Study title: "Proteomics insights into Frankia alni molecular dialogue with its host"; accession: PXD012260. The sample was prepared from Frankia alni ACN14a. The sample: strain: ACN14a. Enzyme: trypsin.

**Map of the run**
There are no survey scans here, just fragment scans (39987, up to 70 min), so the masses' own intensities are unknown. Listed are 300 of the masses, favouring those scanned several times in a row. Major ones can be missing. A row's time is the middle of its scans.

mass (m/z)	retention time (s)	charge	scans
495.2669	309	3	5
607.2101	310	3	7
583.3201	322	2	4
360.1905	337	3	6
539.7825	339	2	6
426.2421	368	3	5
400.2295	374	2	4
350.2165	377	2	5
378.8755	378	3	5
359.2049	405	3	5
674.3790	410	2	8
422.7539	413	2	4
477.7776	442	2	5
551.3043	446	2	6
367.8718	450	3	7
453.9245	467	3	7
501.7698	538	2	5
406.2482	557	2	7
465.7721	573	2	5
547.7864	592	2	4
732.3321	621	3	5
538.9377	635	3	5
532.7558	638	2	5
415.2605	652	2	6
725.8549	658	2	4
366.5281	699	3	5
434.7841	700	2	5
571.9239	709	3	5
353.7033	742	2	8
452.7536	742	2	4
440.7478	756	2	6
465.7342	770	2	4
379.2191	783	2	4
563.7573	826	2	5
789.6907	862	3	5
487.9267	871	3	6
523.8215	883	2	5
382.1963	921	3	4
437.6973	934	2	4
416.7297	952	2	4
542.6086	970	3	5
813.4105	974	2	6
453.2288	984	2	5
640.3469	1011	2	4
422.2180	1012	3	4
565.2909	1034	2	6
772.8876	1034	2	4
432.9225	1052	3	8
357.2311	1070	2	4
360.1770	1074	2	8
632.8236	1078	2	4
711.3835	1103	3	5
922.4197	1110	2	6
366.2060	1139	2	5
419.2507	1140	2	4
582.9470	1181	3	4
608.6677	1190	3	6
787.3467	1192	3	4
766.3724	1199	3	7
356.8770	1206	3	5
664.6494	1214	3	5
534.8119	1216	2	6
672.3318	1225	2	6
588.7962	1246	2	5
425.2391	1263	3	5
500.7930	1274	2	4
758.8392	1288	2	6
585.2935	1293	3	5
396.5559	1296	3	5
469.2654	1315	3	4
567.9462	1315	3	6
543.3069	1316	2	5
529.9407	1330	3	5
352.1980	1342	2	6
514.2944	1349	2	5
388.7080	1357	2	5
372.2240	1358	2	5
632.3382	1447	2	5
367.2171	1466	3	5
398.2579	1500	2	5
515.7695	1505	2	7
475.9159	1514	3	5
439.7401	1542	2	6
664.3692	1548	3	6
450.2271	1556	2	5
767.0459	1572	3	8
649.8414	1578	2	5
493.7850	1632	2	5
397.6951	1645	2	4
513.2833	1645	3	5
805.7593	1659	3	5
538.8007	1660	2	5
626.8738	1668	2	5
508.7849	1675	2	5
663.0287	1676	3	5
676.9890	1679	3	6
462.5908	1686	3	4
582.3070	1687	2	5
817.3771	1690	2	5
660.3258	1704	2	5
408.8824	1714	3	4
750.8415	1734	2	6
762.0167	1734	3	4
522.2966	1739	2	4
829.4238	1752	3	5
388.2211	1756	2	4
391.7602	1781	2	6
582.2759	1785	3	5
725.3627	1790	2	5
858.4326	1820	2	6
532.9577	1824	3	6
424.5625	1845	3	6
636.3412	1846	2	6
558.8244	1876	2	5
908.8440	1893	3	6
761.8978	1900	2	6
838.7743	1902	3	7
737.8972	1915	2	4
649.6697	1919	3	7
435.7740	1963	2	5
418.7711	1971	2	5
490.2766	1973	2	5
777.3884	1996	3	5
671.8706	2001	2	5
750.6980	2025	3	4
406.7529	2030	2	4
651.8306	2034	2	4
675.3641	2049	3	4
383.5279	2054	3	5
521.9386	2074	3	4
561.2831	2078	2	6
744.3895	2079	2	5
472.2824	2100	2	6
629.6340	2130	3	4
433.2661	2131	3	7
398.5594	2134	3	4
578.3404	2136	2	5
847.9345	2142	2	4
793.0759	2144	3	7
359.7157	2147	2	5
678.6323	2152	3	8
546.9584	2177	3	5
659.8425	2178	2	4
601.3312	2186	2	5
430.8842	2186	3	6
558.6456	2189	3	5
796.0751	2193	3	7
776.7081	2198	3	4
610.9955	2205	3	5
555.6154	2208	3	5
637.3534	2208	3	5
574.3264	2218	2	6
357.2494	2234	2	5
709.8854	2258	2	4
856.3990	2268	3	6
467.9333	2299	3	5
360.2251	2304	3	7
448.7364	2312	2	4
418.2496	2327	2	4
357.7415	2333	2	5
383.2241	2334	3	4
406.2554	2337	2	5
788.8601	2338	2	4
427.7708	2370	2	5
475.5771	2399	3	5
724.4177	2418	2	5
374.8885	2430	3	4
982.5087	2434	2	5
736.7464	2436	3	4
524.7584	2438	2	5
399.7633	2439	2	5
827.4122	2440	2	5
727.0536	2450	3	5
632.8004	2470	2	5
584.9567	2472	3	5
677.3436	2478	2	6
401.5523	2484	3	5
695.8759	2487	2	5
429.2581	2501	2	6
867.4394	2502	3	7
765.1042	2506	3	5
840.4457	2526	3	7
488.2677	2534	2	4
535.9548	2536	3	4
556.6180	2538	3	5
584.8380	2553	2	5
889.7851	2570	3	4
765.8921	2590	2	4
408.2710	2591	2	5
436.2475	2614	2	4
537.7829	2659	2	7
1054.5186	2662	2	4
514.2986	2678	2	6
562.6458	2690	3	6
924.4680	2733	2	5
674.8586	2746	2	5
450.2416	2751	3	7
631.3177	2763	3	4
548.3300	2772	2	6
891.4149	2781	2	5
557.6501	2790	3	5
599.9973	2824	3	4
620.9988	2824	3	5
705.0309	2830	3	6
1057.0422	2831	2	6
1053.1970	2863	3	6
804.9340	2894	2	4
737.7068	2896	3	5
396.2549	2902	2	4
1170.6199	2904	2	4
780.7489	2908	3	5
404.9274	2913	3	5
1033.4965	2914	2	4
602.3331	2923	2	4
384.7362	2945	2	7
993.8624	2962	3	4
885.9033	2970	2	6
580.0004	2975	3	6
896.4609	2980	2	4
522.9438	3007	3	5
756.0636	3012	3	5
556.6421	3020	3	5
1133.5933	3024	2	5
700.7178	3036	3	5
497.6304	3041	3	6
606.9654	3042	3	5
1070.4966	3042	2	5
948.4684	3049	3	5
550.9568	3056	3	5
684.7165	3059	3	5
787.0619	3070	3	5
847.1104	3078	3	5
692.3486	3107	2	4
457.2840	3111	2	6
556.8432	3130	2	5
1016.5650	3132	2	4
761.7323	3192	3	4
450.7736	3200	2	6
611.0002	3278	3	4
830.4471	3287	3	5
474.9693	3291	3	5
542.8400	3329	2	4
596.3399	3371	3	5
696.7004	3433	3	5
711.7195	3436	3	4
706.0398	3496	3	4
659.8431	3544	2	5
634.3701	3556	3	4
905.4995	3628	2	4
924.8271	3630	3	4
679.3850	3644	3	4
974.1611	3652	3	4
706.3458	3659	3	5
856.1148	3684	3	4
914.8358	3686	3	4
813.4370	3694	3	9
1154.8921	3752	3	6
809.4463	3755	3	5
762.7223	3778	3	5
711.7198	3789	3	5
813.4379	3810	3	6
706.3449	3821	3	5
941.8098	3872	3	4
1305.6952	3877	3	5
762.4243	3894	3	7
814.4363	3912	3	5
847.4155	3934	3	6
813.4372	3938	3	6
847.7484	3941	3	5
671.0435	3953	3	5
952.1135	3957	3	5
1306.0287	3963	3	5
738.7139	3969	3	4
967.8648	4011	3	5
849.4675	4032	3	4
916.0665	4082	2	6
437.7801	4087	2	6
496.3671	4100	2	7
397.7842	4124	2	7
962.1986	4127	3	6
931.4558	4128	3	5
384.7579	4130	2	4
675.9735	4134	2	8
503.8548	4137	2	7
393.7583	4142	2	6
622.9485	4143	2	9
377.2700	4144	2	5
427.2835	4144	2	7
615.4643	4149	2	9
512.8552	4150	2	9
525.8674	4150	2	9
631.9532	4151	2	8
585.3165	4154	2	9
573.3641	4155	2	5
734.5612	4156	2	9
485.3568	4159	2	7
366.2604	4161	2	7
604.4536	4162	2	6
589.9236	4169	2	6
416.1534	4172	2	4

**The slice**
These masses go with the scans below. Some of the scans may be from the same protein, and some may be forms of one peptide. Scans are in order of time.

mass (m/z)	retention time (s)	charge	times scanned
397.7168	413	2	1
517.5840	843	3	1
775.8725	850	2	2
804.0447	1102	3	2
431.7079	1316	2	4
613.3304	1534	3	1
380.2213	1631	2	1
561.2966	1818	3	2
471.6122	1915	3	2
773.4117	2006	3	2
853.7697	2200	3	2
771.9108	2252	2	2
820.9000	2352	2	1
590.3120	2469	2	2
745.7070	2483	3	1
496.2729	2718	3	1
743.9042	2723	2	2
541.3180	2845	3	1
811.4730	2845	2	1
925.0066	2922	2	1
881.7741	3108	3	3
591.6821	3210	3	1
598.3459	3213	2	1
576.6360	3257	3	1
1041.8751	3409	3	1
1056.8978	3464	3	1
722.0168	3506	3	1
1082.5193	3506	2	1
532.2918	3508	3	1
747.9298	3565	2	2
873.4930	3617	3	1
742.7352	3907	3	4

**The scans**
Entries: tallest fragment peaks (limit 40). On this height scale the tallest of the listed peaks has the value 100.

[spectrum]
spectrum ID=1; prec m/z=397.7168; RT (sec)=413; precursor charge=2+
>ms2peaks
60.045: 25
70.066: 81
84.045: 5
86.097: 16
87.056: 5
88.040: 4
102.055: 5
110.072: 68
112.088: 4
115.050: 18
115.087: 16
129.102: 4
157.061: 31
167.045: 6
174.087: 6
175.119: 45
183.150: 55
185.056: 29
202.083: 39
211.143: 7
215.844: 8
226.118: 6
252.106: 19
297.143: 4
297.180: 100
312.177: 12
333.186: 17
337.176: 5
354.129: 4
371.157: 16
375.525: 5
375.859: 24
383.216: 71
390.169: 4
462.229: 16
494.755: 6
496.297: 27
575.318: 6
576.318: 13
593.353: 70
Hits: {"SNPIAHR": "very high"}
Source protein: Hydroxylase (FRAAL4824, Q0RGC3)
Identified fragments: a1 (60.045); P immonium (70.066); L/I immonium (86.097); N immonium (87.056); H immonium (110.072); R-NH3 immonium (112.088); a2 (174.087); y1 (175.119); int(PI-CO) (183.150); b2-NH3 (185.056); b2 (202.083); int(PI) (211.143); y5(2+) (297.180); y2 (312.177); y3 (383.216); y4 (496.297); y5 (593.353)

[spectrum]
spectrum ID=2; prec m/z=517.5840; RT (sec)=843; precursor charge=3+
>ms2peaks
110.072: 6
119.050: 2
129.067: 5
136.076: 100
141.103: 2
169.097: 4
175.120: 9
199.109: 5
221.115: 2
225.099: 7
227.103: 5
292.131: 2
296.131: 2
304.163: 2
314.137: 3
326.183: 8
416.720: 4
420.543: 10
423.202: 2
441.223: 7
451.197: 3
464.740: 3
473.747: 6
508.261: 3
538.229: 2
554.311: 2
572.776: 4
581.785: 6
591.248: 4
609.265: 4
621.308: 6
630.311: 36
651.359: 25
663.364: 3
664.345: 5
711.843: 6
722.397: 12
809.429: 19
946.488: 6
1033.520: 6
Hits: {"GAYPESHSAPIHER": "very high"}
Source protein: Hydroxylase (FRAAL4824, Q0RGC3)
Identified fragments: H immonium (110.072); b2 (129.067); Y immonium (136.076); int(AP-CO) (141.103); int(AP) (169.097); y1 (175.120); int(PE-CO) (199.109); y3(2+) (221.115); int(SH) (225.099); int(PE) (227.103); b3 (292.131); y2 (304.163); int(PES) (314.137); y5(2+) (326.183); y11(3+) (420.543); y3 (441.223); int(PESH) (451.197); y8-H2O(2+) (464.740); y8(2+) (473.747); y9-H2O(2+) (508.261); int(PESHS) (538.229); y4 (554.311); y10-H2O(2+) (572.776); y10(2+) (581.785); int(PESHSA) (609.265); y11-H2O(2+) (621.308); y11(2+) (630.311); y5 (651.359); y12(2+) (711.843); y6 (722.397); y7 (809.429); y8 (946.488); y9 (1033.520)

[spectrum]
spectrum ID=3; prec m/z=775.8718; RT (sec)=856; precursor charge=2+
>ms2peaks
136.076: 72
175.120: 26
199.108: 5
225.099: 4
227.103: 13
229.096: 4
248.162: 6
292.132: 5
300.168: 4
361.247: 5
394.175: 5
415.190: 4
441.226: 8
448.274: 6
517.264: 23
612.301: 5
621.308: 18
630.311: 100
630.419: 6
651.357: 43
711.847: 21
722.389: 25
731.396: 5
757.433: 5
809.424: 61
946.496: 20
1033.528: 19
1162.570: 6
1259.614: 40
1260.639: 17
Same neutral mass as scan 2, at another charge and at about the same time. The peaks in common include that scan's y3, y5, y6, y7, y8, y9, y11(2+) and y12(2+).
Hits: {"GAYPESHSAPIHER": "very high"}
Source protein: Hydroxylase (FRAAL4824, Q0RGC3)
Identified fragments: Y immonium (136.076); y1 (175.120); int(PE-CO) (199.108); int(SH) (225.099); int(PE) (227.103); b3 (292.132); y3 (441.226); y9(2+) (517.264); y11-H2O(2+) (621.308); y11(2+) (630.311); y5 (651.357); y12(2+) (711.847); y6 (722.389); y7 (809.424); y8 (946.496); y9 (1033.528); y10 (1162.570); y11 (1259.614)

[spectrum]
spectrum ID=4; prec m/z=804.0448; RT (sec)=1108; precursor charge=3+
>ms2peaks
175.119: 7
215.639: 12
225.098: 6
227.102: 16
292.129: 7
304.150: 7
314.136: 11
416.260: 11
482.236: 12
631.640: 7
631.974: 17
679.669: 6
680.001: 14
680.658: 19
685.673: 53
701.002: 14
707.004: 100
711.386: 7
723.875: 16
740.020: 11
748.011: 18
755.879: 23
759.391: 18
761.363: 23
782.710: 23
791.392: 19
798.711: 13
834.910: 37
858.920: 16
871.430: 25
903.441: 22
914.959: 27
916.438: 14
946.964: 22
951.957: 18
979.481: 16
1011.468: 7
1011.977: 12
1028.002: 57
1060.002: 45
Against scan 2, the neutral mass is about 859.38 Da heavier. Recurring here: scan 2's b3 and y1. Shifted by that mass, divided by the ion's charge: scan 2's y5(2+) to 755.879 (y13(2+) here), y8(2+) to 903.441 (y16(2+) here), y10(2+) to 1011.468 (y18(2+) here), y11(2+) to 1060.002 (y19(2+) here), y11(3+) to 707.004 (y19(3+) here).
Hits: {"GAYPESHSAPIHERDM[Oxidation]AEVAAR": "high"}
Source protein: Hydroxylase (FRAAL4824, Q0RGC3)
Identified fragments: y1 (175.119); b3 (292.129); int(PES) (314.136); y4 (416.260); y19(3+) (707.004); y13-CH4SO(2+) (723.875); y13(2+) (755.879); y14-CH4SO(2+) (759.391); y20(3+) (761.363); precursor-CH4SO(3+) (782.710); y14(2+) (791.392); y15(2+) (834.910); y16(2+) (903.441); y17-CH4SO(2+) (914.959); y17(2+) (946.964); y18-CH4SO(2+) (979.481); y18(2+) (1011.468); y18(2+)+i (1011.977); y19-CH4SO(2+) (1028.002); y19(2+) (1060.002)

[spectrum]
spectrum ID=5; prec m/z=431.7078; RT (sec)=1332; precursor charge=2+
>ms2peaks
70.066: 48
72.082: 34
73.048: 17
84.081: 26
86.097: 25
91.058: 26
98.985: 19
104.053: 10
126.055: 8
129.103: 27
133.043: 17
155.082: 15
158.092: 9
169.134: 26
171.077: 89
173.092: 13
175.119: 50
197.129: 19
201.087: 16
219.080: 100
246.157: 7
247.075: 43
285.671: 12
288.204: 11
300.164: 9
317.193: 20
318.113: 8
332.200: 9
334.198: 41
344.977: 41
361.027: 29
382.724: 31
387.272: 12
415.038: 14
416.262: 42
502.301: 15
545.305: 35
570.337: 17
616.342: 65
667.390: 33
Hits: {"DMAEVAAR": "very high"}
Source protein: Hydroxylase (FRAAL4824, Q0RGC3)
Identified fragments: V immonium (72.082); M immonium (104.053); y1-NH3 (158.092); y1 (175.119); a2 (219.080); y2 (246.157); b2 (247.075); y3-NH3 (300.164); y3 (317.193); b3 (318.113); y4 (416.262); y5 (545.305); y6 (616.342)

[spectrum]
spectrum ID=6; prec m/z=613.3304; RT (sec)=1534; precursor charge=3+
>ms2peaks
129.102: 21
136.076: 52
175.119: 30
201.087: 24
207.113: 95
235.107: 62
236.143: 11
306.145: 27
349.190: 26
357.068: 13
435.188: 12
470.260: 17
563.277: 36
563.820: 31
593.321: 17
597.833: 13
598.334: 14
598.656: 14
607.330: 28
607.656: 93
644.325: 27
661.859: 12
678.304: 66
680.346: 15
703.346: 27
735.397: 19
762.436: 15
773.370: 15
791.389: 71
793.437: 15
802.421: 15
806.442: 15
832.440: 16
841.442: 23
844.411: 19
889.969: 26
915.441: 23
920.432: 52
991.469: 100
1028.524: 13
Hits: {"RTGRPEIIAAEGAFHGR": "very high"}
Source protein: Acetylornithine aminotransferase (argD, Q0RFA9)
Identified fragments: y1 (175.119); b4(2+) (236.143); b6(2+) (349.190); b11(2+) (597.833); b11(2+)+i (598.334); precursor-H2O(3+) (607.330); precursor-NH3(3+) (607.656); y6 (644.325); b13(2+) (661.859); b6-NH3 (680.346); b14(2+) (735.397); y7 (773.370); b7-NH3 (793.437); b16(2+) (832.440); y16(2+) (841.442); y8 (844.411); y9 (915.441); y10 (1028.524)

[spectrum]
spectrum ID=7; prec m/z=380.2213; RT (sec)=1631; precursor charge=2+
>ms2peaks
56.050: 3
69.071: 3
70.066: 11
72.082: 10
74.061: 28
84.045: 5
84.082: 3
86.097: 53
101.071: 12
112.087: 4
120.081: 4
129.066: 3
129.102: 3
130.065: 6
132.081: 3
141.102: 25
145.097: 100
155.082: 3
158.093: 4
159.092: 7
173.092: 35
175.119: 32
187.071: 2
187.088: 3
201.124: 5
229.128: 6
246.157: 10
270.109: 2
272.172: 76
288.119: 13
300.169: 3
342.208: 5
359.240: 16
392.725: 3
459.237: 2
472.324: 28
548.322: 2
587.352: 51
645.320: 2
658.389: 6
Hits: {"TADLLAR": "very high"}
Source protein: Acetylornithine aminotransferase (argD, Q0RFA9)
Identified fragments: a1 (74.061); L/I immonium (86.097); R-NH3 immonium (112.087); a2 (145.097); b2-H2O (155.082); y1-NH3 (158.093); b2 (173.092); y1 (175.119); int(AD) (187.071); y2-NH3 (229.128); y2 (246.157); b3-H2O (270.109); b3 (288.119); y3 (359.240); y4 (472.324); y5 (587.352); y6 (658.389)

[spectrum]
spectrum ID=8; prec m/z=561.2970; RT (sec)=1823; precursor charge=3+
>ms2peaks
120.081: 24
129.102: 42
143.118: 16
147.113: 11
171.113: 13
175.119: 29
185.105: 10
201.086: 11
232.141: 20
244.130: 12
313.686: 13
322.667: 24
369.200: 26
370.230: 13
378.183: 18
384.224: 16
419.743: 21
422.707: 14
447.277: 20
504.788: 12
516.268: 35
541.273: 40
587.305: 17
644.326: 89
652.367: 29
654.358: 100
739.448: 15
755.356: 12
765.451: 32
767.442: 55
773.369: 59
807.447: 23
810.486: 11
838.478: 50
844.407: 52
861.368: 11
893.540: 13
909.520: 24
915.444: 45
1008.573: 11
Compared with scan 6, the neutral mass is about 156.10 Da lighter. Shared peaks include that scan's y1, y6, y7, y8 and y9.
Hits: {"TGRPEIIAAEGAFHGR": "very high"}
Source protein: Acetylornithine aminotransferase (argD, Q0RFA9)
Identified fragments: F immonium (120.081); y1 (175.119); y3(2+) (185.105); int(AE) (201.086); y2 (232.141); y6(2+) (322.667); y3 (369.200); y7-H2O(2+) (378.183); b7(2+) (384.224); b8(2+) (419.743); y8(2+) (422.707); y4 (516.268); b5 (541.273); y5 (587.305); y6 (644.326); b6 (654.358); a7 (739.448); y7-H2O (755.356); b7 (767.442); y7 (773.369); a8 (810.486); b8 (838.478); y8 (844.407); b9 (909.520); y9 (915.444)
Likely co-fragmented peptide: IDKLTYAGLK, charge 2, m/z 561.33; its peaks: y1 (147.113); y6 (652.367); y7 (765.451); y8 (893.540); y9 (1008.573)

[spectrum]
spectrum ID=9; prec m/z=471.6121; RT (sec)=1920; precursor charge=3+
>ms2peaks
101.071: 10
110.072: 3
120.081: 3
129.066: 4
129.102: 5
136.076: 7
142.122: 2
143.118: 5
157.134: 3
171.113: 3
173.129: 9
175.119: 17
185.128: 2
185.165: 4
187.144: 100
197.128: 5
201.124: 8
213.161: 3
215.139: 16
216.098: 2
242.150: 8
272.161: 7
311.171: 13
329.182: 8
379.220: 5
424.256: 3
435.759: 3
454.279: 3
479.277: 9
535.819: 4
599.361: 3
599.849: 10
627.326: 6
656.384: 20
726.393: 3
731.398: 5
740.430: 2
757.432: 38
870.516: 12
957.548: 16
Hits: {"TLGALSITGQPAKR": "very high"}
Source protein: Acetylornithine aminotransferase (argD, Q0RFA9)
Identified fragments: Q immonium (101.071); int(GA) (129.066); int(LG-CO) (143.118); int(AL-CO) (157.134); int(LG) (171.113); int(LS-CO) (173.129); y1 (175.119); int(AL) (185.128); a2 (187.144); b2-H2O (197.128); int(LS) (201.124); b2 (215.139); int(LGA) (242.150); b3 (272.161); int(GALS) (329.182); y7(2+) (379.220); y8(2+) (435.759); y4-NH3 (454.279); y9(2+) (479.277); y10(2+) (535.819); y5 (599.361); y12(2+) (599.849); y6 (656.384); y8 (870.516); y9 (957.548)

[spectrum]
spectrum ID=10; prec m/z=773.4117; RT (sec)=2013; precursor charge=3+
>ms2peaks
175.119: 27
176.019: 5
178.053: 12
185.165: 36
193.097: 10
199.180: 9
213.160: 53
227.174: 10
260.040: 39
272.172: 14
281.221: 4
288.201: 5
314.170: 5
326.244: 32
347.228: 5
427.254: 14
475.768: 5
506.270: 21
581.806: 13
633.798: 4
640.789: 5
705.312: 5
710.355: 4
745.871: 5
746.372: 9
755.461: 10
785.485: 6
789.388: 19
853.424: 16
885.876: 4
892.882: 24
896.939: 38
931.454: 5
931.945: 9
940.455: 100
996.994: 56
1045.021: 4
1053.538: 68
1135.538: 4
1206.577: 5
Hits: {"IVLLSSQSAQEPDRSNPIAHR": "very high"}
Source protein: Hydroxylase (FRAAL4824, Q0RGC3)
Identified fragments: y1 (175.119); a2 (185.165); int(LL-CO) (199.180); b2 (213.160); int(LL) (227.174); b3 (326.244); y8(2+) (475.768); y10(2+) (581.806); y12(2+) (710.355); y13(2+) (745.871); y13(2+)+i (746.372); y14(2+) (789.388); y15(2+) (853.424); y16(2+) (896.939); y17-H2O(2+) (931.454); y17-NH3(2+) (931.945); y17(2+) (940.455); y18(2+) (996.994); y19-NH3(2+) (1045.021); y19(2+) (1053.538)

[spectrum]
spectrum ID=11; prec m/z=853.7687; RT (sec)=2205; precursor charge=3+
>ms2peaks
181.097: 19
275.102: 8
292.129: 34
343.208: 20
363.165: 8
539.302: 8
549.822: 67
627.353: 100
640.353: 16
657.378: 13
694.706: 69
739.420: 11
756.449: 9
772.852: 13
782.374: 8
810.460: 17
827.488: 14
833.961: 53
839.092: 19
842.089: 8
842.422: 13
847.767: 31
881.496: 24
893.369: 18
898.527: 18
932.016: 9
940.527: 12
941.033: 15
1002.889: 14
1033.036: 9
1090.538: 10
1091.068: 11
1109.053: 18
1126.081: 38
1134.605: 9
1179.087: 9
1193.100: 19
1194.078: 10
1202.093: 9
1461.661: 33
Hits: {"YQADSDGRPVAVSDTVAAVTGRPAR": "high"}
Source protein: Hydroxylase (FRAAL4824, Q0RGC3)
Identified fragments: b2-NH3 (275.102); b2 (292.129); y3 (343.208); b3 (363.165); y5-NH3 (539.302); y11(2+) (549.822); y6-NH3 (640.353); y6 (657.378); y7-NH3 (739.420); y7 (756.449); b15-H2O(2+) (772.852); y8-NH3 (810.460); y8 (827.488); y17(2+) (833.961); precursor-H2O(3+) (847.767); y9-NH3 (881.496); b8 (893.369); y9 (898.527); y19-NH3(2+) (932.016); y19(2+) (940.527); y19(2+)+i (941.033); y21-NH3(2+) (1033.036); y22-NH3(2+) (1090.538); b22(2+) (1109.053); y23-NH3(2+) (1126.081); y23(2+) (1134.605); b24(2+) (1193.100); b14 (1461.661)

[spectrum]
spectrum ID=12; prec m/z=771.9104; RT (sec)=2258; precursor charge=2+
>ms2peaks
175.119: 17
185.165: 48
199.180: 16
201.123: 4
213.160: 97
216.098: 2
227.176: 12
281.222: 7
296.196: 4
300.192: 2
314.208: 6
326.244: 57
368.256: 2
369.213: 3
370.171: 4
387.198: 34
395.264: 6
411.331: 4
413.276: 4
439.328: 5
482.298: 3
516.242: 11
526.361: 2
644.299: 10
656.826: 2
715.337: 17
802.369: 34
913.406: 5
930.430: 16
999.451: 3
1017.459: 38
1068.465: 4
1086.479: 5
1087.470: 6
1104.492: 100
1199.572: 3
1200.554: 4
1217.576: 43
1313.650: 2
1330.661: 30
Compared with scan 10, this peptide measures about 775.41 Da lighter. The peaks in common include scan 10's b2, b3 and y1.
Hits: {"IVLLSSQSAQEPDR": "very high"}
Source protein: Hydroxylase (FRAAL4824, Q0RGC3)
Identified fragments: y1 (175.119); a2 (185.165); int(LL-CO) (199.180); int(LS) (201.123); b2 (213.160); int(SQ) (216.098); int(LL) (227.176); int(LLS-H2O) (296.196); int(LLS) (314.208); b3 (326.244); y3-NH3 (370.171); y3 (387.198); a4 (411.331); int(VLLS) (413.276); b4 (439.328); y4 (516.242); b5 (526.361); y5 (644.299); y12-H2O(2+) (656.826); y6 (715.337); y7 (802.369); y8-NH3 (913.406); y8 (930.430); y9-H2O (999.451); y9 (1017.459); y10-H2O (1086.479); y10-NH3 (1087.470); y10 (1104.492); y11-H2O (1199.572); y11-NH3 (1200.554); y11 (1217.576); y12 (1330.661)

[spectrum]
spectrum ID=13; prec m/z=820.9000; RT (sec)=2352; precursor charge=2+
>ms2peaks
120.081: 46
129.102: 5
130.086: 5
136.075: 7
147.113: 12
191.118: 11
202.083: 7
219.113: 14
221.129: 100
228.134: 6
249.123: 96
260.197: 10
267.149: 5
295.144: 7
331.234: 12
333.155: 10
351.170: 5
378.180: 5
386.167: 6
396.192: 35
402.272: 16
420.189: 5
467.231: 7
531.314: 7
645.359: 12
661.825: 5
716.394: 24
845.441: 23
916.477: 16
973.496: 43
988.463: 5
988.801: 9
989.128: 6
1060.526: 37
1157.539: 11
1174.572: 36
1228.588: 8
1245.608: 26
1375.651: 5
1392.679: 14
Hits: {"TFFANSGAEANEAAIK": "very high"}
Source protein: Acetylornithine aminotransferase (argD, Q0RFA9)
Identified fragments: F immonium (120.081); y1-H2O (129.102); y1-NH3 (130.086); y1 (147.113); int(FA-CO) (191.118); int(NS) (202.083); int(FA) (219.113); a2 (221.129); b2 (249.123); y2 (260.197); int(FF-CO) (267.149); int(FF) (295.144); y3 (331.234); int(FAN) (333.155); b3-H2O (378.180); int(AEAN) (386.167); b3 (396.192); y4 (402.272); int(FANS) (420.189); b4 (467.231); y5 (531.314); y6 (645.359); y7 (716.394); y8 (845.441); y9 (916.477); y10 (973.496); y11 (1060.526); y12-NH3 (1157.539); y12 (1174.572); y13-NH3 (1228.588); y13 (1245.608); y14-NH3 (1375.651); y14 (1392.679)

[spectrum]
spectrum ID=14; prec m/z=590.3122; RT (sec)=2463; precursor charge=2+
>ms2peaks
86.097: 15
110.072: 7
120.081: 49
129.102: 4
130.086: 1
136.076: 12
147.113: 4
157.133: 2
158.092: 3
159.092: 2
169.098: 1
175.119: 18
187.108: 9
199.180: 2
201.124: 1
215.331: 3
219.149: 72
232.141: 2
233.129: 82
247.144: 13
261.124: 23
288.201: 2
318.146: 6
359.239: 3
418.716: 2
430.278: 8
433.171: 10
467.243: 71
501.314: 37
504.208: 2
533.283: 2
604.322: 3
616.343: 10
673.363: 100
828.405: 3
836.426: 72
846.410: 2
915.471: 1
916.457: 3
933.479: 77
Hits: {"FVPYGDAAALR": "very high"}
Source protein: Acetylornithine aminotransferase (argD, Q0RFA9)
Identified fragments: L/I immonium (86.097); F immonium (120.081); Y immonium (136.076); y1-NH3 (158.092); y1 (175.119); a2 (219.149); int(PY-CO) (233.129); b2 (247.144); int(PY) (261.124); y2 (288.201); int(PYG) (318.146); y3 (359.239); y8(2+) (418.716); y4 (430.278); int(PYGD) (433.171); y9(2+) (467.243); y5 (501.314); int(PYGDA) (504.208); y6 (616.343); y7 (673.363); y8 (836.426); y9-H2O (915.471); y9-NH3 (916.457); y9 (933.479)

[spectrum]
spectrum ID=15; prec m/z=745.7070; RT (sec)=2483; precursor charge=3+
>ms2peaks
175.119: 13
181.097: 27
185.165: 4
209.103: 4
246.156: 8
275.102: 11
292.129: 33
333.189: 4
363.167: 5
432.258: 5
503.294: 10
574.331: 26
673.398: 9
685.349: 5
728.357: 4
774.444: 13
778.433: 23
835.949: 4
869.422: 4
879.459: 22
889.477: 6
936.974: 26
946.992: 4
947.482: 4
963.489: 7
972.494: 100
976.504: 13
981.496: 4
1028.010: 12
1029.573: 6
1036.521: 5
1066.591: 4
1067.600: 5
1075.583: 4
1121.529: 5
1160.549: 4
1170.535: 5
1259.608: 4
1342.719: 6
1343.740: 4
Compared with scan 11, the neutral mass is about 324.19 Da lighter. Shared peaks include scan 11's b2 and b3. Shifted by that mass, divided by the ion's charge: scan 11's y6 to 333.189 (y3 here), y7 to 432.258 (y4 here), y8 to 503.294 (y5 here), y9 to 574.331 (y6 here), y19(2+) to 778.433 (y16(2+) here).
Hits: {"YQADSDGRPVAVSDTVAAVTGR": "very high"}
Source protein: Hydroxylase (FRAAL4824, Q0RGC3)
Identified fragments: y1 (175.119); b2-NH3 (275.102); b2 (292.129); y3 (333.189); b3 (363.167); y4 (432.258); y5 (503.294); y6 (574.331); y7 (673.398); y8 (774.444); y16(2+) (778.433); y17(2+) (835.949); y18(2+) (879.459); y9 (889.477); y19(2+) (936.974); y20-H2O(2+) (963.489); y20(2+) (972.494); y10 (976.504); y21-NH3(2+) (1028.010); y21(2+) (1036.521); y11 (1075.583); b12 (1259.608); y14 (1342.719)

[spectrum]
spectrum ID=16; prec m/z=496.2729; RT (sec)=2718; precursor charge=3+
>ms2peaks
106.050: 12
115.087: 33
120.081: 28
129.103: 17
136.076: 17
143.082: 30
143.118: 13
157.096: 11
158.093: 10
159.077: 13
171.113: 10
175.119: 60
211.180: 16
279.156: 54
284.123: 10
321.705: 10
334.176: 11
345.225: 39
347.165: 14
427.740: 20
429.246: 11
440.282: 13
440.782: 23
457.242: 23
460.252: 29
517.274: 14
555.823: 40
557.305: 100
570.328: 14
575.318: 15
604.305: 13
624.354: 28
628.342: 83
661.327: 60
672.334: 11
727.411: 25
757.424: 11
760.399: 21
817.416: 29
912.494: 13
Hits: {"AAGYLVNAVAPDAVR": "very high"}
Source protein: Acetylornithine aminotransferase (argD, Q0RFA9)
Identified fragments: a2 (115.087); Y immonium (136.076); b2 (143.082); int(AV-CO) (143.118); y1-NH3 (158.093); int(AV) (171.113); y1 (175.119); y5(2+) (279.156); int(APD) (284.123); int(GYL) (334.176); y3 (345.225); y4 (460.252); y5 (557.305); b6 (575.318); y6 (628.342); b7-NH3 (672.334); y7 (727.411); b8 (760.399); y9 (912.494)
Likely co-fragmented peptide: TGAAGVIVGVGSGLGDR, charge 3, m/z 495.94; its peaks: b2 (159.077); y3 (347.165); b6 (457.242); y5 (517.274); b7 (570.328); y6 (604.305); y7 (661.327); y9 (817.416)

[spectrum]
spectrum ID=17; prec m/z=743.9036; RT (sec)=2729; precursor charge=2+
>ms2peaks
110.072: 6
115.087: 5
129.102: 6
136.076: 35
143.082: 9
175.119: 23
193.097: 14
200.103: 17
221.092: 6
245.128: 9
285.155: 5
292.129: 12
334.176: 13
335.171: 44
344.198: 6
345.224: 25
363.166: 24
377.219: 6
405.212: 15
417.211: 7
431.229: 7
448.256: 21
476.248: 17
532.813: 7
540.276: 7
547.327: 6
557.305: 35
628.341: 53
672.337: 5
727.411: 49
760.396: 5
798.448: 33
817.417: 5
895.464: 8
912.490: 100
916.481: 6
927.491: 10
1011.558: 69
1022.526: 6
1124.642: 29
Same neutral mass as scan 16, in a different charge state and at about the same time. The peaks in common include that scan's b2, b8, y1, y3, y5, y6, y7 and y9.
Hits: {"AAGYLVNAVAPDAVR": "very high"}
Source protein: Acetylornithine aminotransferase (argD, Q0RFA9)
Identified fragments: a2 (115.087); Y immonium (136.076); b2 (143.082); y1 (175.119); int(GY-CO) (193.097); b3 (200.103); int(GY) (221.092); int(VNA) (285.155); int(AGY) (292.129); int(GYL) (334.176); a4 (335.171); y3 (345.224); b4 (363.166); int(AGYL) (405.212); a5 (448.256); b5 (476.248); y5-NH3 (540.276); y5 (557.305); y6 (628.341); b7-NH3 (672.337); y7 (727.411); b8 (760.396); y8 (798.448); y9-NH3 (895.464); y9 (912.490); y10 (1011.558); y11 (1124.642)

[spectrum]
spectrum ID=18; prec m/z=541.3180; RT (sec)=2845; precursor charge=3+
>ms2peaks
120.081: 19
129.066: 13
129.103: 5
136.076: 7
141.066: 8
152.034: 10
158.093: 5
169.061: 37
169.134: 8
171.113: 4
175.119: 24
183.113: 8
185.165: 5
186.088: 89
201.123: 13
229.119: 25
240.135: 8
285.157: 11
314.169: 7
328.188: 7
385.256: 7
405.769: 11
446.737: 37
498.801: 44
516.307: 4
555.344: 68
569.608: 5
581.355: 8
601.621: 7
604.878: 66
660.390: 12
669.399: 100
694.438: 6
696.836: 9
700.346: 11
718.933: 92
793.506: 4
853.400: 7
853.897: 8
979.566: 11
Hits: {"GQVEVIGEVIGRPLR": "very high"}
Source protein: Hydroxylase (FRAAL4824, Q0RGC3)
Identified fragments: a2 (158.093); b2-NH3 (169.061); int(IG) (171.113); y1 (175.119); b2 (186.088); int(VE-CO) (201.123); int(VE) (229.119); b3 (285.157); int(VEV) (328.188); y3 (385.256); y7(2+) (405.769); y9(2+) (498.801); y10(2+) (555.344); y5-NH3 (581.355); y11(2+) (604.878); y12-H2O(2+) (660.390); y12(2+) (669.399); y6-NH3 (694.438); y13(2+) (718.933); y7-NH3 (793.506); y9-NH3 (979.566)

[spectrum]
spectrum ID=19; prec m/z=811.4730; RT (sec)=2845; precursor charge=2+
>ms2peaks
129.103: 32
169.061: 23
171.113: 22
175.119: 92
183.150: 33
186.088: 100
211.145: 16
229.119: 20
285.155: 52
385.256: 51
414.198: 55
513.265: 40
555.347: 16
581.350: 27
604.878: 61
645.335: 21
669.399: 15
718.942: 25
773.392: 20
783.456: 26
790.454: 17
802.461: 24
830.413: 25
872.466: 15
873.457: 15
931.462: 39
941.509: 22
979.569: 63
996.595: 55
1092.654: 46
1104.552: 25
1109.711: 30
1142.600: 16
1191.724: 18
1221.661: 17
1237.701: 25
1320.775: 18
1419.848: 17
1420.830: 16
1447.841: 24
The same neutral mass as scan 18, in a different charge state and at about the same time. The peaks in common include scan 18's b2, b3, y1, y3, y10(2+), y11(2+), y12(2+) and y13(2+).
Hits: {"GQVEVIGEVIGRPLR": "very high"}
Source protein: Hydroxylase (FRAAL4824, Q0RGC3)
Identified fragments: b2-NH3 (169.061); int(IG) (171.113); y1 (175.119); int(PL-CO) (183.150); b2 (186.088); int(PL) (211.145); int(VE) (229.119); b3 (285.155); y3 (385.256); b4 (414.198); b5 (513.265); y10(2+) (555.347); y5-NH3 (581.350); y11(2+) (604.878); y12(2+) (669.399); y13(2+) (718.942); precursor-H2O(2+) (802.461); y9-NH3 (979.569); y9 (996.595); y10-NH3 (1092.654); y11-NH3 (1191.724); b12 (1237.701); y12-NH3 (1320.775); y13-NH3 (1419.848); b14 (1447.841)

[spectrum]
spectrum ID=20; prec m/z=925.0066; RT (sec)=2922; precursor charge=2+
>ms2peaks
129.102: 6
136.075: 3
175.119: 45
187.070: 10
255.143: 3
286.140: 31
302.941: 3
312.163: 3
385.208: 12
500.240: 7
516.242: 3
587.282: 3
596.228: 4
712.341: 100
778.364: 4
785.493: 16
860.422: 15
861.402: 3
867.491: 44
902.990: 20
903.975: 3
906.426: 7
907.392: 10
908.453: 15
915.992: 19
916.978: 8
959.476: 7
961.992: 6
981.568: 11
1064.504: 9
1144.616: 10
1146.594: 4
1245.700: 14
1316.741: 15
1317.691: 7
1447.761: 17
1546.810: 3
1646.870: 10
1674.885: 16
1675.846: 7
Hits: {"DAVVMATYGRPTISLVR": "very high"}
Source protein: Acetylornithine aminotransferase (argD, Q0RFA9)
Identified fragments: Y immonium (136.075); y1 (175.119); b2 (187.070); b3 (286.140); b4 (385.208); b5 (516.242); b6 (587.282); y7 (785.493); y16(2+) (867.491); precursor-H2O(2+) (915.992); y9-NH3 (981.568); b10 (1064.504); y11-NH3 (1245.700); y12-NH3 (1316.741); y13-NH3 (1447.761); y14-NH3 (1546.810); b16 (1674.885)

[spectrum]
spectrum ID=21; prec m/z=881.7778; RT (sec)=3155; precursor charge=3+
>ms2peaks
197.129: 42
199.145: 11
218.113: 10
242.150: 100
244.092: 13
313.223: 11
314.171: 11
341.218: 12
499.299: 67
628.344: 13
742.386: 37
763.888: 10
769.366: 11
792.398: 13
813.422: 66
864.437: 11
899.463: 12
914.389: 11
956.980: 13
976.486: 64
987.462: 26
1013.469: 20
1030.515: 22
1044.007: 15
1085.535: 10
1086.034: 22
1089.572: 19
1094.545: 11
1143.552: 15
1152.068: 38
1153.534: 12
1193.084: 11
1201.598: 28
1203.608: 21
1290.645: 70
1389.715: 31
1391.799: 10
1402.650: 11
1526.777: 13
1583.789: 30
Hits: {"AAVVDQFDTLGHVSNLYANEPQVR": "very high"}
Source protein: Acetylornithine aminotransferase (argD, Q0RFA9)
Identified fragments: int(VV) (199.145); b3 (242.150); int(DQ) (244.092); a4 (313.223); int(VVD) (314.171); b4 (341.218); y4 (499.299); y5 (628.344); y6 (742.386); y13(2+) (763.888); b15-NH3(2+) (769.366); y14(2+) (792.398); y7 (813.422); y16(2+) (899.463); y17(2+) (956.980); y8 (976.486); y18(2+) (1030.515); y19-H2O(2+) (1085.535); y19-NH3(2+) (1086.034); y9 (1089.572); y19(2+) (1094.545); y20-NH3(2+) (1143.552); y20(2+) (1152.068); y21-NH3(2+) (1193.084); y21(2+) (1201.598); y10 (1203.608); y11 (1290.645); y12 (1389.715); y13 (1526.777); y14 (1583.789)

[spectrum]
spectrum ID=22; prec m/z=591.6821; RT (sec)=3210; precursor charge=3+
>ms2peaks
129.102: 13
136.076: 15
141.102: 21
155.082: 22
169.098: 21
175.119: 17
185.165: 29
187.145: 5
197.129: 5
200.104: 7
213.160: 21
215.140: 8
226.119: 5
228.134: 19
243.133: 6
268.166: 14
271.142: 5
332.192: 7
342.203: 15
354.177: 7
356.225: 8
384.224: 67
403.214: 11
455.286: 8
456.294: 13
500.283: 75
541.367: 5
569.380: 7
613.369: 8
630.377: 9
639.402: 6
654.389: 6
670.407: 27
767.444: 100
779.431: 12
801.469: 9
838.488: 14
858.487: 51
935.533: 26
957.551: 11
Hits: {"LVELLAAGAPAPGLPAGGAK": "high"}
Source protein: Acetylornithine aminotransferase (argD, Q0RFA9)
Identified fragments: y1-H2O (129.102); int(AP-CO) (141.102); int(PG) (155.082); int(AP) (169.098); a2 (185.165); int(AAG) (200.104); b2 (213.160); int(EL-CO) (215.140); int(GAP) (226.119); int(EL) (243.133); int(PGL) (268.166); int(AAGA) (271.142); y4 (332.192); b3 (342.203); int(PAGGA) (354.177); y9(2+) (384.224); b4 (455.286); y6 (500.283); y7 (613.369); b6 (639.402); y9 (767.444); y11 (935.533)

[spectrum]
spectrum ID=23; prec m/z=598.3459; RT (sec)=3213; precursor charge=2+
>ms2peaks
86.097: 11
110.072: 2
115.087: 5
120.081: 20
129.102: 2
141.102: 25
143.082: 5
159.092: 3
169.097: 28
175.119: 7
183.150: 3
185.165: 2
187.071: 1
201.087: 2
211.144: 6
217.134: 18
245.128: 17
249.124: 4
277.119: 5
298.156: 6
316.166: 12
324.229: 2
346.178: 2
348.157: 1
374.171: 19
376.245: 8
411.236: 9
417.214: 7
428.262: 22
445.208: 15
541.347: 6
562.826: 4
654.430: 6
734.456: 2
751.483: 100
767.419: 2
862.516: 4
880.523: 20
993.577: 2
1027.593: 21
Hits: {"APFEPLLPGVR": "very high"}
Source protein: Acetylornithine aminotransferase (argD, Q0RFA9)
Identified fragments: L/I immonium (86.097); F immonium (120.081); a2 (141.102); b2 (169.097); y1 (175.119); int(PL-CO) (183.150); int(PL) (211.144); int(PF-CO) (217.134); int(PF) (245.128); int(FE-CO) (249.124); int(FE) (277.119); b3-H2O (298.156); b3 (316.166); int(PLL) (324.229); int(PFE) (374.171); y7(2+) (376.245); y4-NH3 (411.236); a4 (417.214); y4 (428.262); b4 (445.208); y5 (541.347); y10(2+) (562.826); y6 (654.430); y7-NH3 (734.456); y7 (751.483); y8-H2O (862.516); y8 (880.523); y9 (1027.593)

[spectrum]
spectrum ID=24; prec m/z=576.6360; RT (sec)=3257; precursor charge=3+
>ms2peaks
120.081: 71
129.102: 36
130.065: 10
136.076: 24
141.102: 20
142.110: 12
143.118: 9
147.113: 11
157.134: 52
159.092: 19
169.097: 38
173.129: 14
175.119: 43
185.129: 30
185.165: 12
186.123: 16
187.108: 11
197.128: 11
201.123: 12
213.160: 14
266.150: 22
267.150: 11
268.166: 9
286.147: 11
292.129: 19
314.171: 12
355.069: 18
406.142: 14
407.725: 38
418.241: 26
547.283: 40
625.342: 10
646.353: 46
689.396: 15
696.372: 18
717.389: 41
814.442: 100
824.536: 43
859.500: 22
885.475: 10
Hits: {"AIELDGPFAPAVETAAR": "very high"}
Source protein: Acetylornithine aminotransferase (argD, Q0RFA9)
Identified fragments: F immonium (120.081); int(AP-CO) (141.102); a2 (157.134); int(AP) (169.097); y1 (175.119); b2 (185.129); int(PAV) (268.166); b3 (314.171); y8(2+) (407.725); y4 (418.241); y5 (547.283); y6 (646.353); y7 (717.389); y8 (814.442); y9 (885.475)

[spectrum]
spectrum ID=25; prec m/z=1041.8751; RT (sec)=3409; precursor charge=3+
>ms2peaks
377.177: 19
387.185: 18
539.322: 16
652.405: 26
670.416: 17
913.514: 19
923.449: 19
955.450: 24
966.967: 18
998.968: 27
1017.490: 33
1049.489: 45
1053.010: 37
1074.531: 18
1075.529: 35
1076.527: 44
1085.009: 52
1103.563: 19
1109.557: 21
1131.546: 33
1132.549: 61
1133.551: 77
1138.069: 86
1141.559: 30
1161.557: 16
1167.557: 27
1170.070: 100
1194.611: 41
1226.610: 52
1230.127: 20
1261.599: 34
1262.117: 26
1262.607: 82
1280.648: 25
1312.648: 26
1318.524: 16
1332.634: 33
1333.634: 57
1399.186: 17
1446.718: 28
Hits: unidentified

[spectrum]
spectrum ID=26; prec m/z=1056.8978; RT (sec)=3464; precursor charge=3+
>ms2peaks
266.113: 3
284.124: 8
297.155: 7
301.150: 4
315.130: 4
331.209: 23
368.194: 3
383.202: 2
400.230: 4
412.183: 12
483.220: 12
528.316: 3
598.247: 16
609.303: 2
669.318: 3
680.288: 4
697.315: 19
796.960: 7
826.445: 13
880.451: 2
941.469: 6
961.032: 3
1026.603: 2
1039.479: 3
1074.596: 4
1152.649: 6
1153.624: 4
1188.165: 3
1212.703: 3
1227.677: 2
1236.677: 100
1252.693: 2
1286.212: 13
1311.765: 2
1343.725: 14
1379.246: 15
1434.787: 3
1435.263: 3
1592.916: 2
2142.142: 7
Hits: {"DPAQADVPAGVQVAAADLARPESIPAVLDGVR": "high"}
Source protein: Hydroxylase (FRAAL4824, Q0RGC3)
Identified fragments: b3-H2O (266.113); b3 (284.124); int(PAQ) (297.155); int(QAD) (315.130); y3 (331.209); int(PAQA) (368.194); int(RPE) (383.202); b4 (412.183); b5 (483.220); b6 (598.247); a7 (669.318); b7-NH3 (680.288); b7 (697.315); y15(2+) (796.960); y19(2+) (961.032); y10 (1026.603); y21(2+) (1074.596); y23(2+) (1152.649); y24(2+) (1188.165); y25-H2O(2+) (1227.677); y25(2+) (1236.677); y12 (1252.693); y26(2+) (1286.212); y27(2+) (1343.725); y28(2+) (1379.246); y29-NH3(2+) (1434.787); y15 (1592.916)

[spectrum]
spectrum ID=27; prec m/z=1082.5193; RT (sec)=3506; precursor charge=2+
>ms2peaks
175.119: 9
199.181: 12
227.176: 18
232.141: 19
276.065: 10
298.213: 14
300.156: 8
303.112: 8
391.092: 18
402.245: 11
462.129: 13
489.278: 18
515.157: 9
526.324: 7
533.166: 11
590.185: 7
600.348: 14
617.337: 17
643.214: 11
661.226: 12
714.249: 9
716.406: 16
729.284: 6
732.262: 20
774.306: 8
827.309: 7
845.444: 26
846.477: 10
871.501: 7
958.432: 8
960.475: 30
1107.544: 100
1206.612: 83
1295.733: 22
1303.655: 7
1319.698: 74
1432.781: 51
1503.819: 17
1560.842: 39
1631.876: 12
Hits: {"AAC[Carbamidomethyl]DDAGALLVFDEVQSGIGR": "very high"}
Source protein: Acetylornithine aminotransferase (argD, Q0RFA9)
Identified fragments: y1 (175.119); int(LL-CO) (199.181); int(LL) (227.176); y2 (232.141); int(C[Carbamidomethyl]D) (276.065); int(ALL) (298.213); b3 (303.112); int(C[Carbamidomethyl]DD) (391.092); y4 (402.245); int(AC[Carbamidomethyl]DD) (462.129); y5 (489.278); b5-H2O (515.157); b5 (533.166); y6 (617.337); b7-H2O (643.214); b7 (661.226); b8-H2O (714.249); y7 (716.406); b8 (732.262); y8 (845.444); b10 (958.432); y9 (960.475); y10 (1107.544); y11 (1206.612); y12 (1319.698); y13 (1432.781); y14 (1503.819); y15 (1560.842); y16 (1631.876)

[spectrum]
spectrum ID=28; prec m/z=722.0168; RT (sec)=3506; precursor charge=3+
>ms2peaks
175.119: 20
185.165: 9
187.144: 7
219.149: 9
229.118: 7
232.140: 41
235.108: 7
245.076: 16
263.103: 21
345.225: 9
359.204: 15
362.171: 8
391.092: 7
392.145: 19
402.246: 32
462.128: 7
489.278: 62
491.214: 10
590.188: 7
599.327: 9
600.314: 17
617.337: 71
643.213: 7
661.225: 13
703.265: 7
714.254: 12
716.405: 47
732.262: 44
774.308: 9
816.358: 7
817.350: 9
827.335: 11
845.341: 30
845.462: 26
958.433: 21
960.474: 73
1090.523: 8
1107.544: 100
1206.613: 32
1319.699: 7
Same neutral mass as scan 27, in a different charge state and at about the same time. Recurring here: scan 27's y4, y5, y6, y7, y9, y10, y11 and y12.
Hits: {"AAC[Carbamidomethyl]DDAGALLVFDEVQSGIGR": "very high"}
Source protein: Acetylornithine aminotransferase (argD, Q0RFA9)
Identified fragments: y1 (175.119); int(EV) (229.118); y2 (232.140); int(FD-CO) (235.108); int(DE) (245.076); int(FD) (263.103); y3 (345.225); int(VFD) (362.171); int(C[Carbamidomethyl]DD) (391.092); int(FDE) (392.145); y4 (402.246); int(AC[Carbamidomethyl]DD) (462.128); y5 (489.278); int(VFDE) (491.214); y6-H2O (599.327); y6-NH3 (600.314); y6 (617.337); b7-H2O (643.213); b7 (661.225); b8-H2O (714.254); y7 (716.405); b8 (732.262); a9 (817.350); b9-H2O (827.335); b9 (845.341); b10 (958.433); y9 (960.474); y10-NH3 (1090.523); y10 (1107.544); y11 (1206.613); y12 (1319.699)

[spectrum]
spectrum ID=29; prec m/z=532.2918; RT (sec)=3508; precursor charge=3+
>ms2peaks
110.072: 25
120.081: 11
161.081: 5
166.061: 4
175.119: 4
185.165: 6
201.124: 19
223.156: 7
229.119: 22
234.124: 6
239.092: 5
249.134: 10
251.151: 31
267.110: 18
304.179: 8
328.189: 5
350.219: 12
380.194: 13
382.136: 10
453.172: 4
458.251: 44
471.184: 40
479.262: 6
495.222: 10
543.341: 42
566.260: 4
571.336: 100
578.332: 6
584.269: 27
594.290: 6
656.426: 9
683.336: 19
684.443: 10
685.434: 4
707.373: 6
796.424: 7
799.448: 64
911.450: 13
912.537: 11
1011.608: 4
Hits: {"RFPGLLDLVLHEDA": "very high"}
Source protein: ArsR-family transcriptional regulator (FRAAL3735, Q0RJD4)
Identified fragments: H immonium (110.072); F immonium (120.081); int(LD-CO) (201.124); int(LH-CO) (223.156); int(LD) (229.119); int(LH) (251.151); int(HE) (267.110); b2 (304.179); int(DLV) (328.189); int(VLH) (350.219); int(LHE) (380.194); int(HED) (382.136); y4-H2O (453.172); b4 (458.251); y4 (471.184); int(VLHE) (479.262); int(LHED) (495.222); a5 (543.341); y5-H2O (566.260); b5 (571.336); y5 (584.269); y6 (683.336); y7 (796.424); b7 (799.448); y8 (911.450); b8 (912.537); b9 (1011.608)

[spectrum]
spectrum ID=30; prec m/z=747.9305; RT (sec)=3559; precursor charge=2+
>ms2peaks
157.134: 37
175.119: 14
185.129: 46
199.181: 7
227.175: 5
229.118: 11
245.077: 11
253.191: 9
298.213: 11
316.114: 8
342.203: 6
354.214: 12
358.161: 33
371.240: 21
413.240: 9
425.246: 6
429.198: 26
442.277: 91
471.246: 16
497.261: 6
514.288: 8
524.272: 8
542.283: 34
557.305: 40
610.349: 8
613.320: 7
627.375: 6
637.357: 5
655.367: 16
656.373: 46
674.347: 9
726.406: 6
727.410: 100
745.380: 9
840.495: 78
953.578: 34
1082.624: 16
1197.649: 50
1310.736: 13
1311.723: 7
Hits: {"ALIDELLAVDAPVR": "very high"}
Source protein: Hydroxylase (FRAAL4824, Q0RGC3)
Identified fragments: a2 (157.134); y1 (175.119); b2 (185.129); int(LI-CO) (199.181); int(LI) (227.175); int(ID) (229.118); int(DE) (245.077); b3 (298.213); int(LID) (342.203); y3-NH3 (354.214); int(IDE) (358.161); y3 (371.240); b4 (413.240); y4 (442.277); int(LIDE) (471.246); a5 (514.288); b5-H2O (524.272); b5 (542.283); y5 (557.305); a6 (627.375); b6-H2O (637.357); b6 (655.367); y6 (656.373); y7 (727.410); y8 (840.495); y9 (953.578); y10 (1082.624); y11 (1197.649); y12 (1310.736)

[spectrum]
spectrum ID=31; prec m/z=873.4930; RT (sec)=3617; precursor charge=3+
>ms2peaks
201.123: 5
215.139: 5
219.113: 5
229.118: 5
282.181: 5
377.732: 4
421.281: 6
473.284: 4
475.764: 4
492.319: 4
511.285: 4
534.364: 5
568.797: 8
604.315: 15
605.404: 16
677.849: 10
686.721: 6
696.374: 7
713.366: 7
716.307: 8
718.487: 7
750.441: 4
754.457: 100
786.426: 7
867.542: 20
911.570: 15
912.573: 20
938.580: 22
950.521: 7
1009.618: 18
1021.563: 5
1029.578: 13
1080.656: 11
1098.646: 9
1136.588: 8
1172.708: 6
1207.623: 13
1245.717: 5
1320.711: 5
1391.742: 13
Hits: {"LAPPLILTDAEADAFAAALPAIVGAAR": "high"}
Source protein: Acetylornithine aminotransferase (argD, Q0RFA9)
Identified fragments: int(LT) (215.139); int(AF) (219.113); b3 (282.181); y8(2+) (377.732); int(PPLI) (421.281); y5 (473.284); b5 (492.319); int(PPLIL) (534.364); b6 (605.404); b7 (718.487); y8 (754.457); y9 (867.542); y10 (938.580); y11 (1009.618); y12 (1080.656); b13 (1320.711); b14 (1391.742)

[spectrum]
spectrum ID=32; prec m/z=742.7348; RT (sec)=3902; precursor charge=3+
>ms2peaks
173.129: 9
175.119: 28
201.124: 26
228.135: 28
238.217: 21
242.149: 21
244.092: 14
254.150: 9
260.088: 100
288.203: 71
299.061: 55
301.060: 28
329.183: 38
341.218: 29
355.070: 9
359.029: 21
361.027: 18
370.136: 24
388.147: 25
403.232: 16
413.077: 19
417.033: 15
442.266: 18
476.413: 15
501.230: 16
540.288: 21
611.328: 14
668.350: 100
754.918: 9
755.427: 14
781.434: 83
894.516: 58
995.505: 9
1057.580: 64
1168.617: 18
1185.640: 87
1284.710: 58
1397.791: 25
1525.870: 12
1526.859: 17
Hits: not identified

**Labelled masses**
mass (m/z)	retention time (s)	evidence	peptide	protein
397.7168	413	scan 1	SNPIAHR	Hydroxylase (Q0RGC3)
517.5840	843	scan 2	GAYPESHSAPIHER	Hydroxylase (Q0RGC3)
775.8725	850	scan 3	GAYPESHSAPIHER	Hydroxylase (Q0RGC3)
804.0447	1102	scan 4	GAYPESHSAPIHERDM[Oxidation]AEVAAR	Hydroxylase (Q0RGC3)
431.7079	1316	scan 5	DMAEVAAR	Hydroxylase (Q0RGC3)
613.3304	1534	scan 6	RTGRPEIIAAEGAFHGR	argD
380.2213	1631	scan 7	TADLLAR	argD
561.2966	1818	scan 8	TGRPEIIAAEGAFHGR	argD
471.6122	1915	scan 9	TLGALSITGQPAKR	argD
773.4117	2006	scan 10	IVLLSSQSAQEPDRSNPIAHR	Hydroxylase (Q0RGC3)
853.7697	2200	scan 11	YQADSDGRPVAVSDTVAAVTGRPAR	Hydroxylase (Q0RGC3)
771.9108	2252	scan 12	IVLLSSQSAQEPDR	Hydroxylase (Q0RGC3)
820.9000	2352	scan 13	TFFANSGAEANEAAIK	argD
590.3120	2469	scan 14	FVPYGDAAALR	argD
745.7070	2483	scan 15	YQADSDGRPVAVSDTVAAVTGR	Hydroxylase (Q0RGC3)
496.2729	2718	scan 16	AAGYLVNAVAPDAVR	argD
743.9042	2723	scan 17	AAGYLVNAVAPDAVR	argD
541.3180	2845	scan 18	GQVEVIGEVIGRPLR	Hydroxylase (Q0RGC3)
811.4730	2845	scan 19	GQVEVIGEVIGRPLR	Hydroxylase (Q0RGC3)
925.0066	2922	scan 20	DAVVMATYGRPTISLVR	argD
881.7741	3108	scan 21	AAVVDQFDTLGHVSNLYANEPQVR	argD
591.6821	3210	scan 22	LVELLAAGAPAPGLPAGGAK	argD
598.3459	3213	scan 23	APFEPLLPGVR	argD
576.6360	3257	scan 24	AIELDGPFAPAVETAAR	argD
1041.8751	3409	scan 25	unknown	-
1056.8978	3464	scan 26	DPAQADVPAGVQVAAADLARPESIPAVLDGVR	Hydroxylase (Q0RGC3)
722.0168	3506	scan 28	AAC[Carbamidomethyl]DDAGALLVFDEVQSGIGR	argD
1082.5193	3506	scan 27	AAC[Carbamidomethyl]DDAGALLVFDEVQSGIGR	argD
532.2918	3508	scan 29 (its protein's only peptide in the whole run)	RFPGLLDLVLHEDA	ArsR-family transcriptional regulator (Q0RJD4) (rests on one peptide)
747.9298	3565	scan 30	ALIDELLAVDAPVR	Hydroxylase (Q0RGC3)
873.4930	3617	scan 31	LAPPLILTDAEADAFAAALPAIVGAAR	argD
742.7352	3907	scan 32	unknown	-

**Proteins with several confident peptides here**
- Scans 1, 2, 3, 4, 5, 10, 11, 12, 15, 18, 19, 26 and 30: 11 peptides of Hydroxylase (FRAAL4824, Q0RGC3). These scans cover residues 11-24, 29-60, 86-106, 148-169, 193-207 and 239-263 of its 280 residues.
- Scans 6, 7, 8, 9, 13, 14, 16, 17, 20, 21, 22, 23, 24, 27, 28 and 31: 14 peptides of Acetylornithine aminotransferase (argD, Q0RFA9). These scans cover residues 2-8, 10-26, 61-84, 89-124, 128-180, 214-234 and 341-399 of its 413 residues.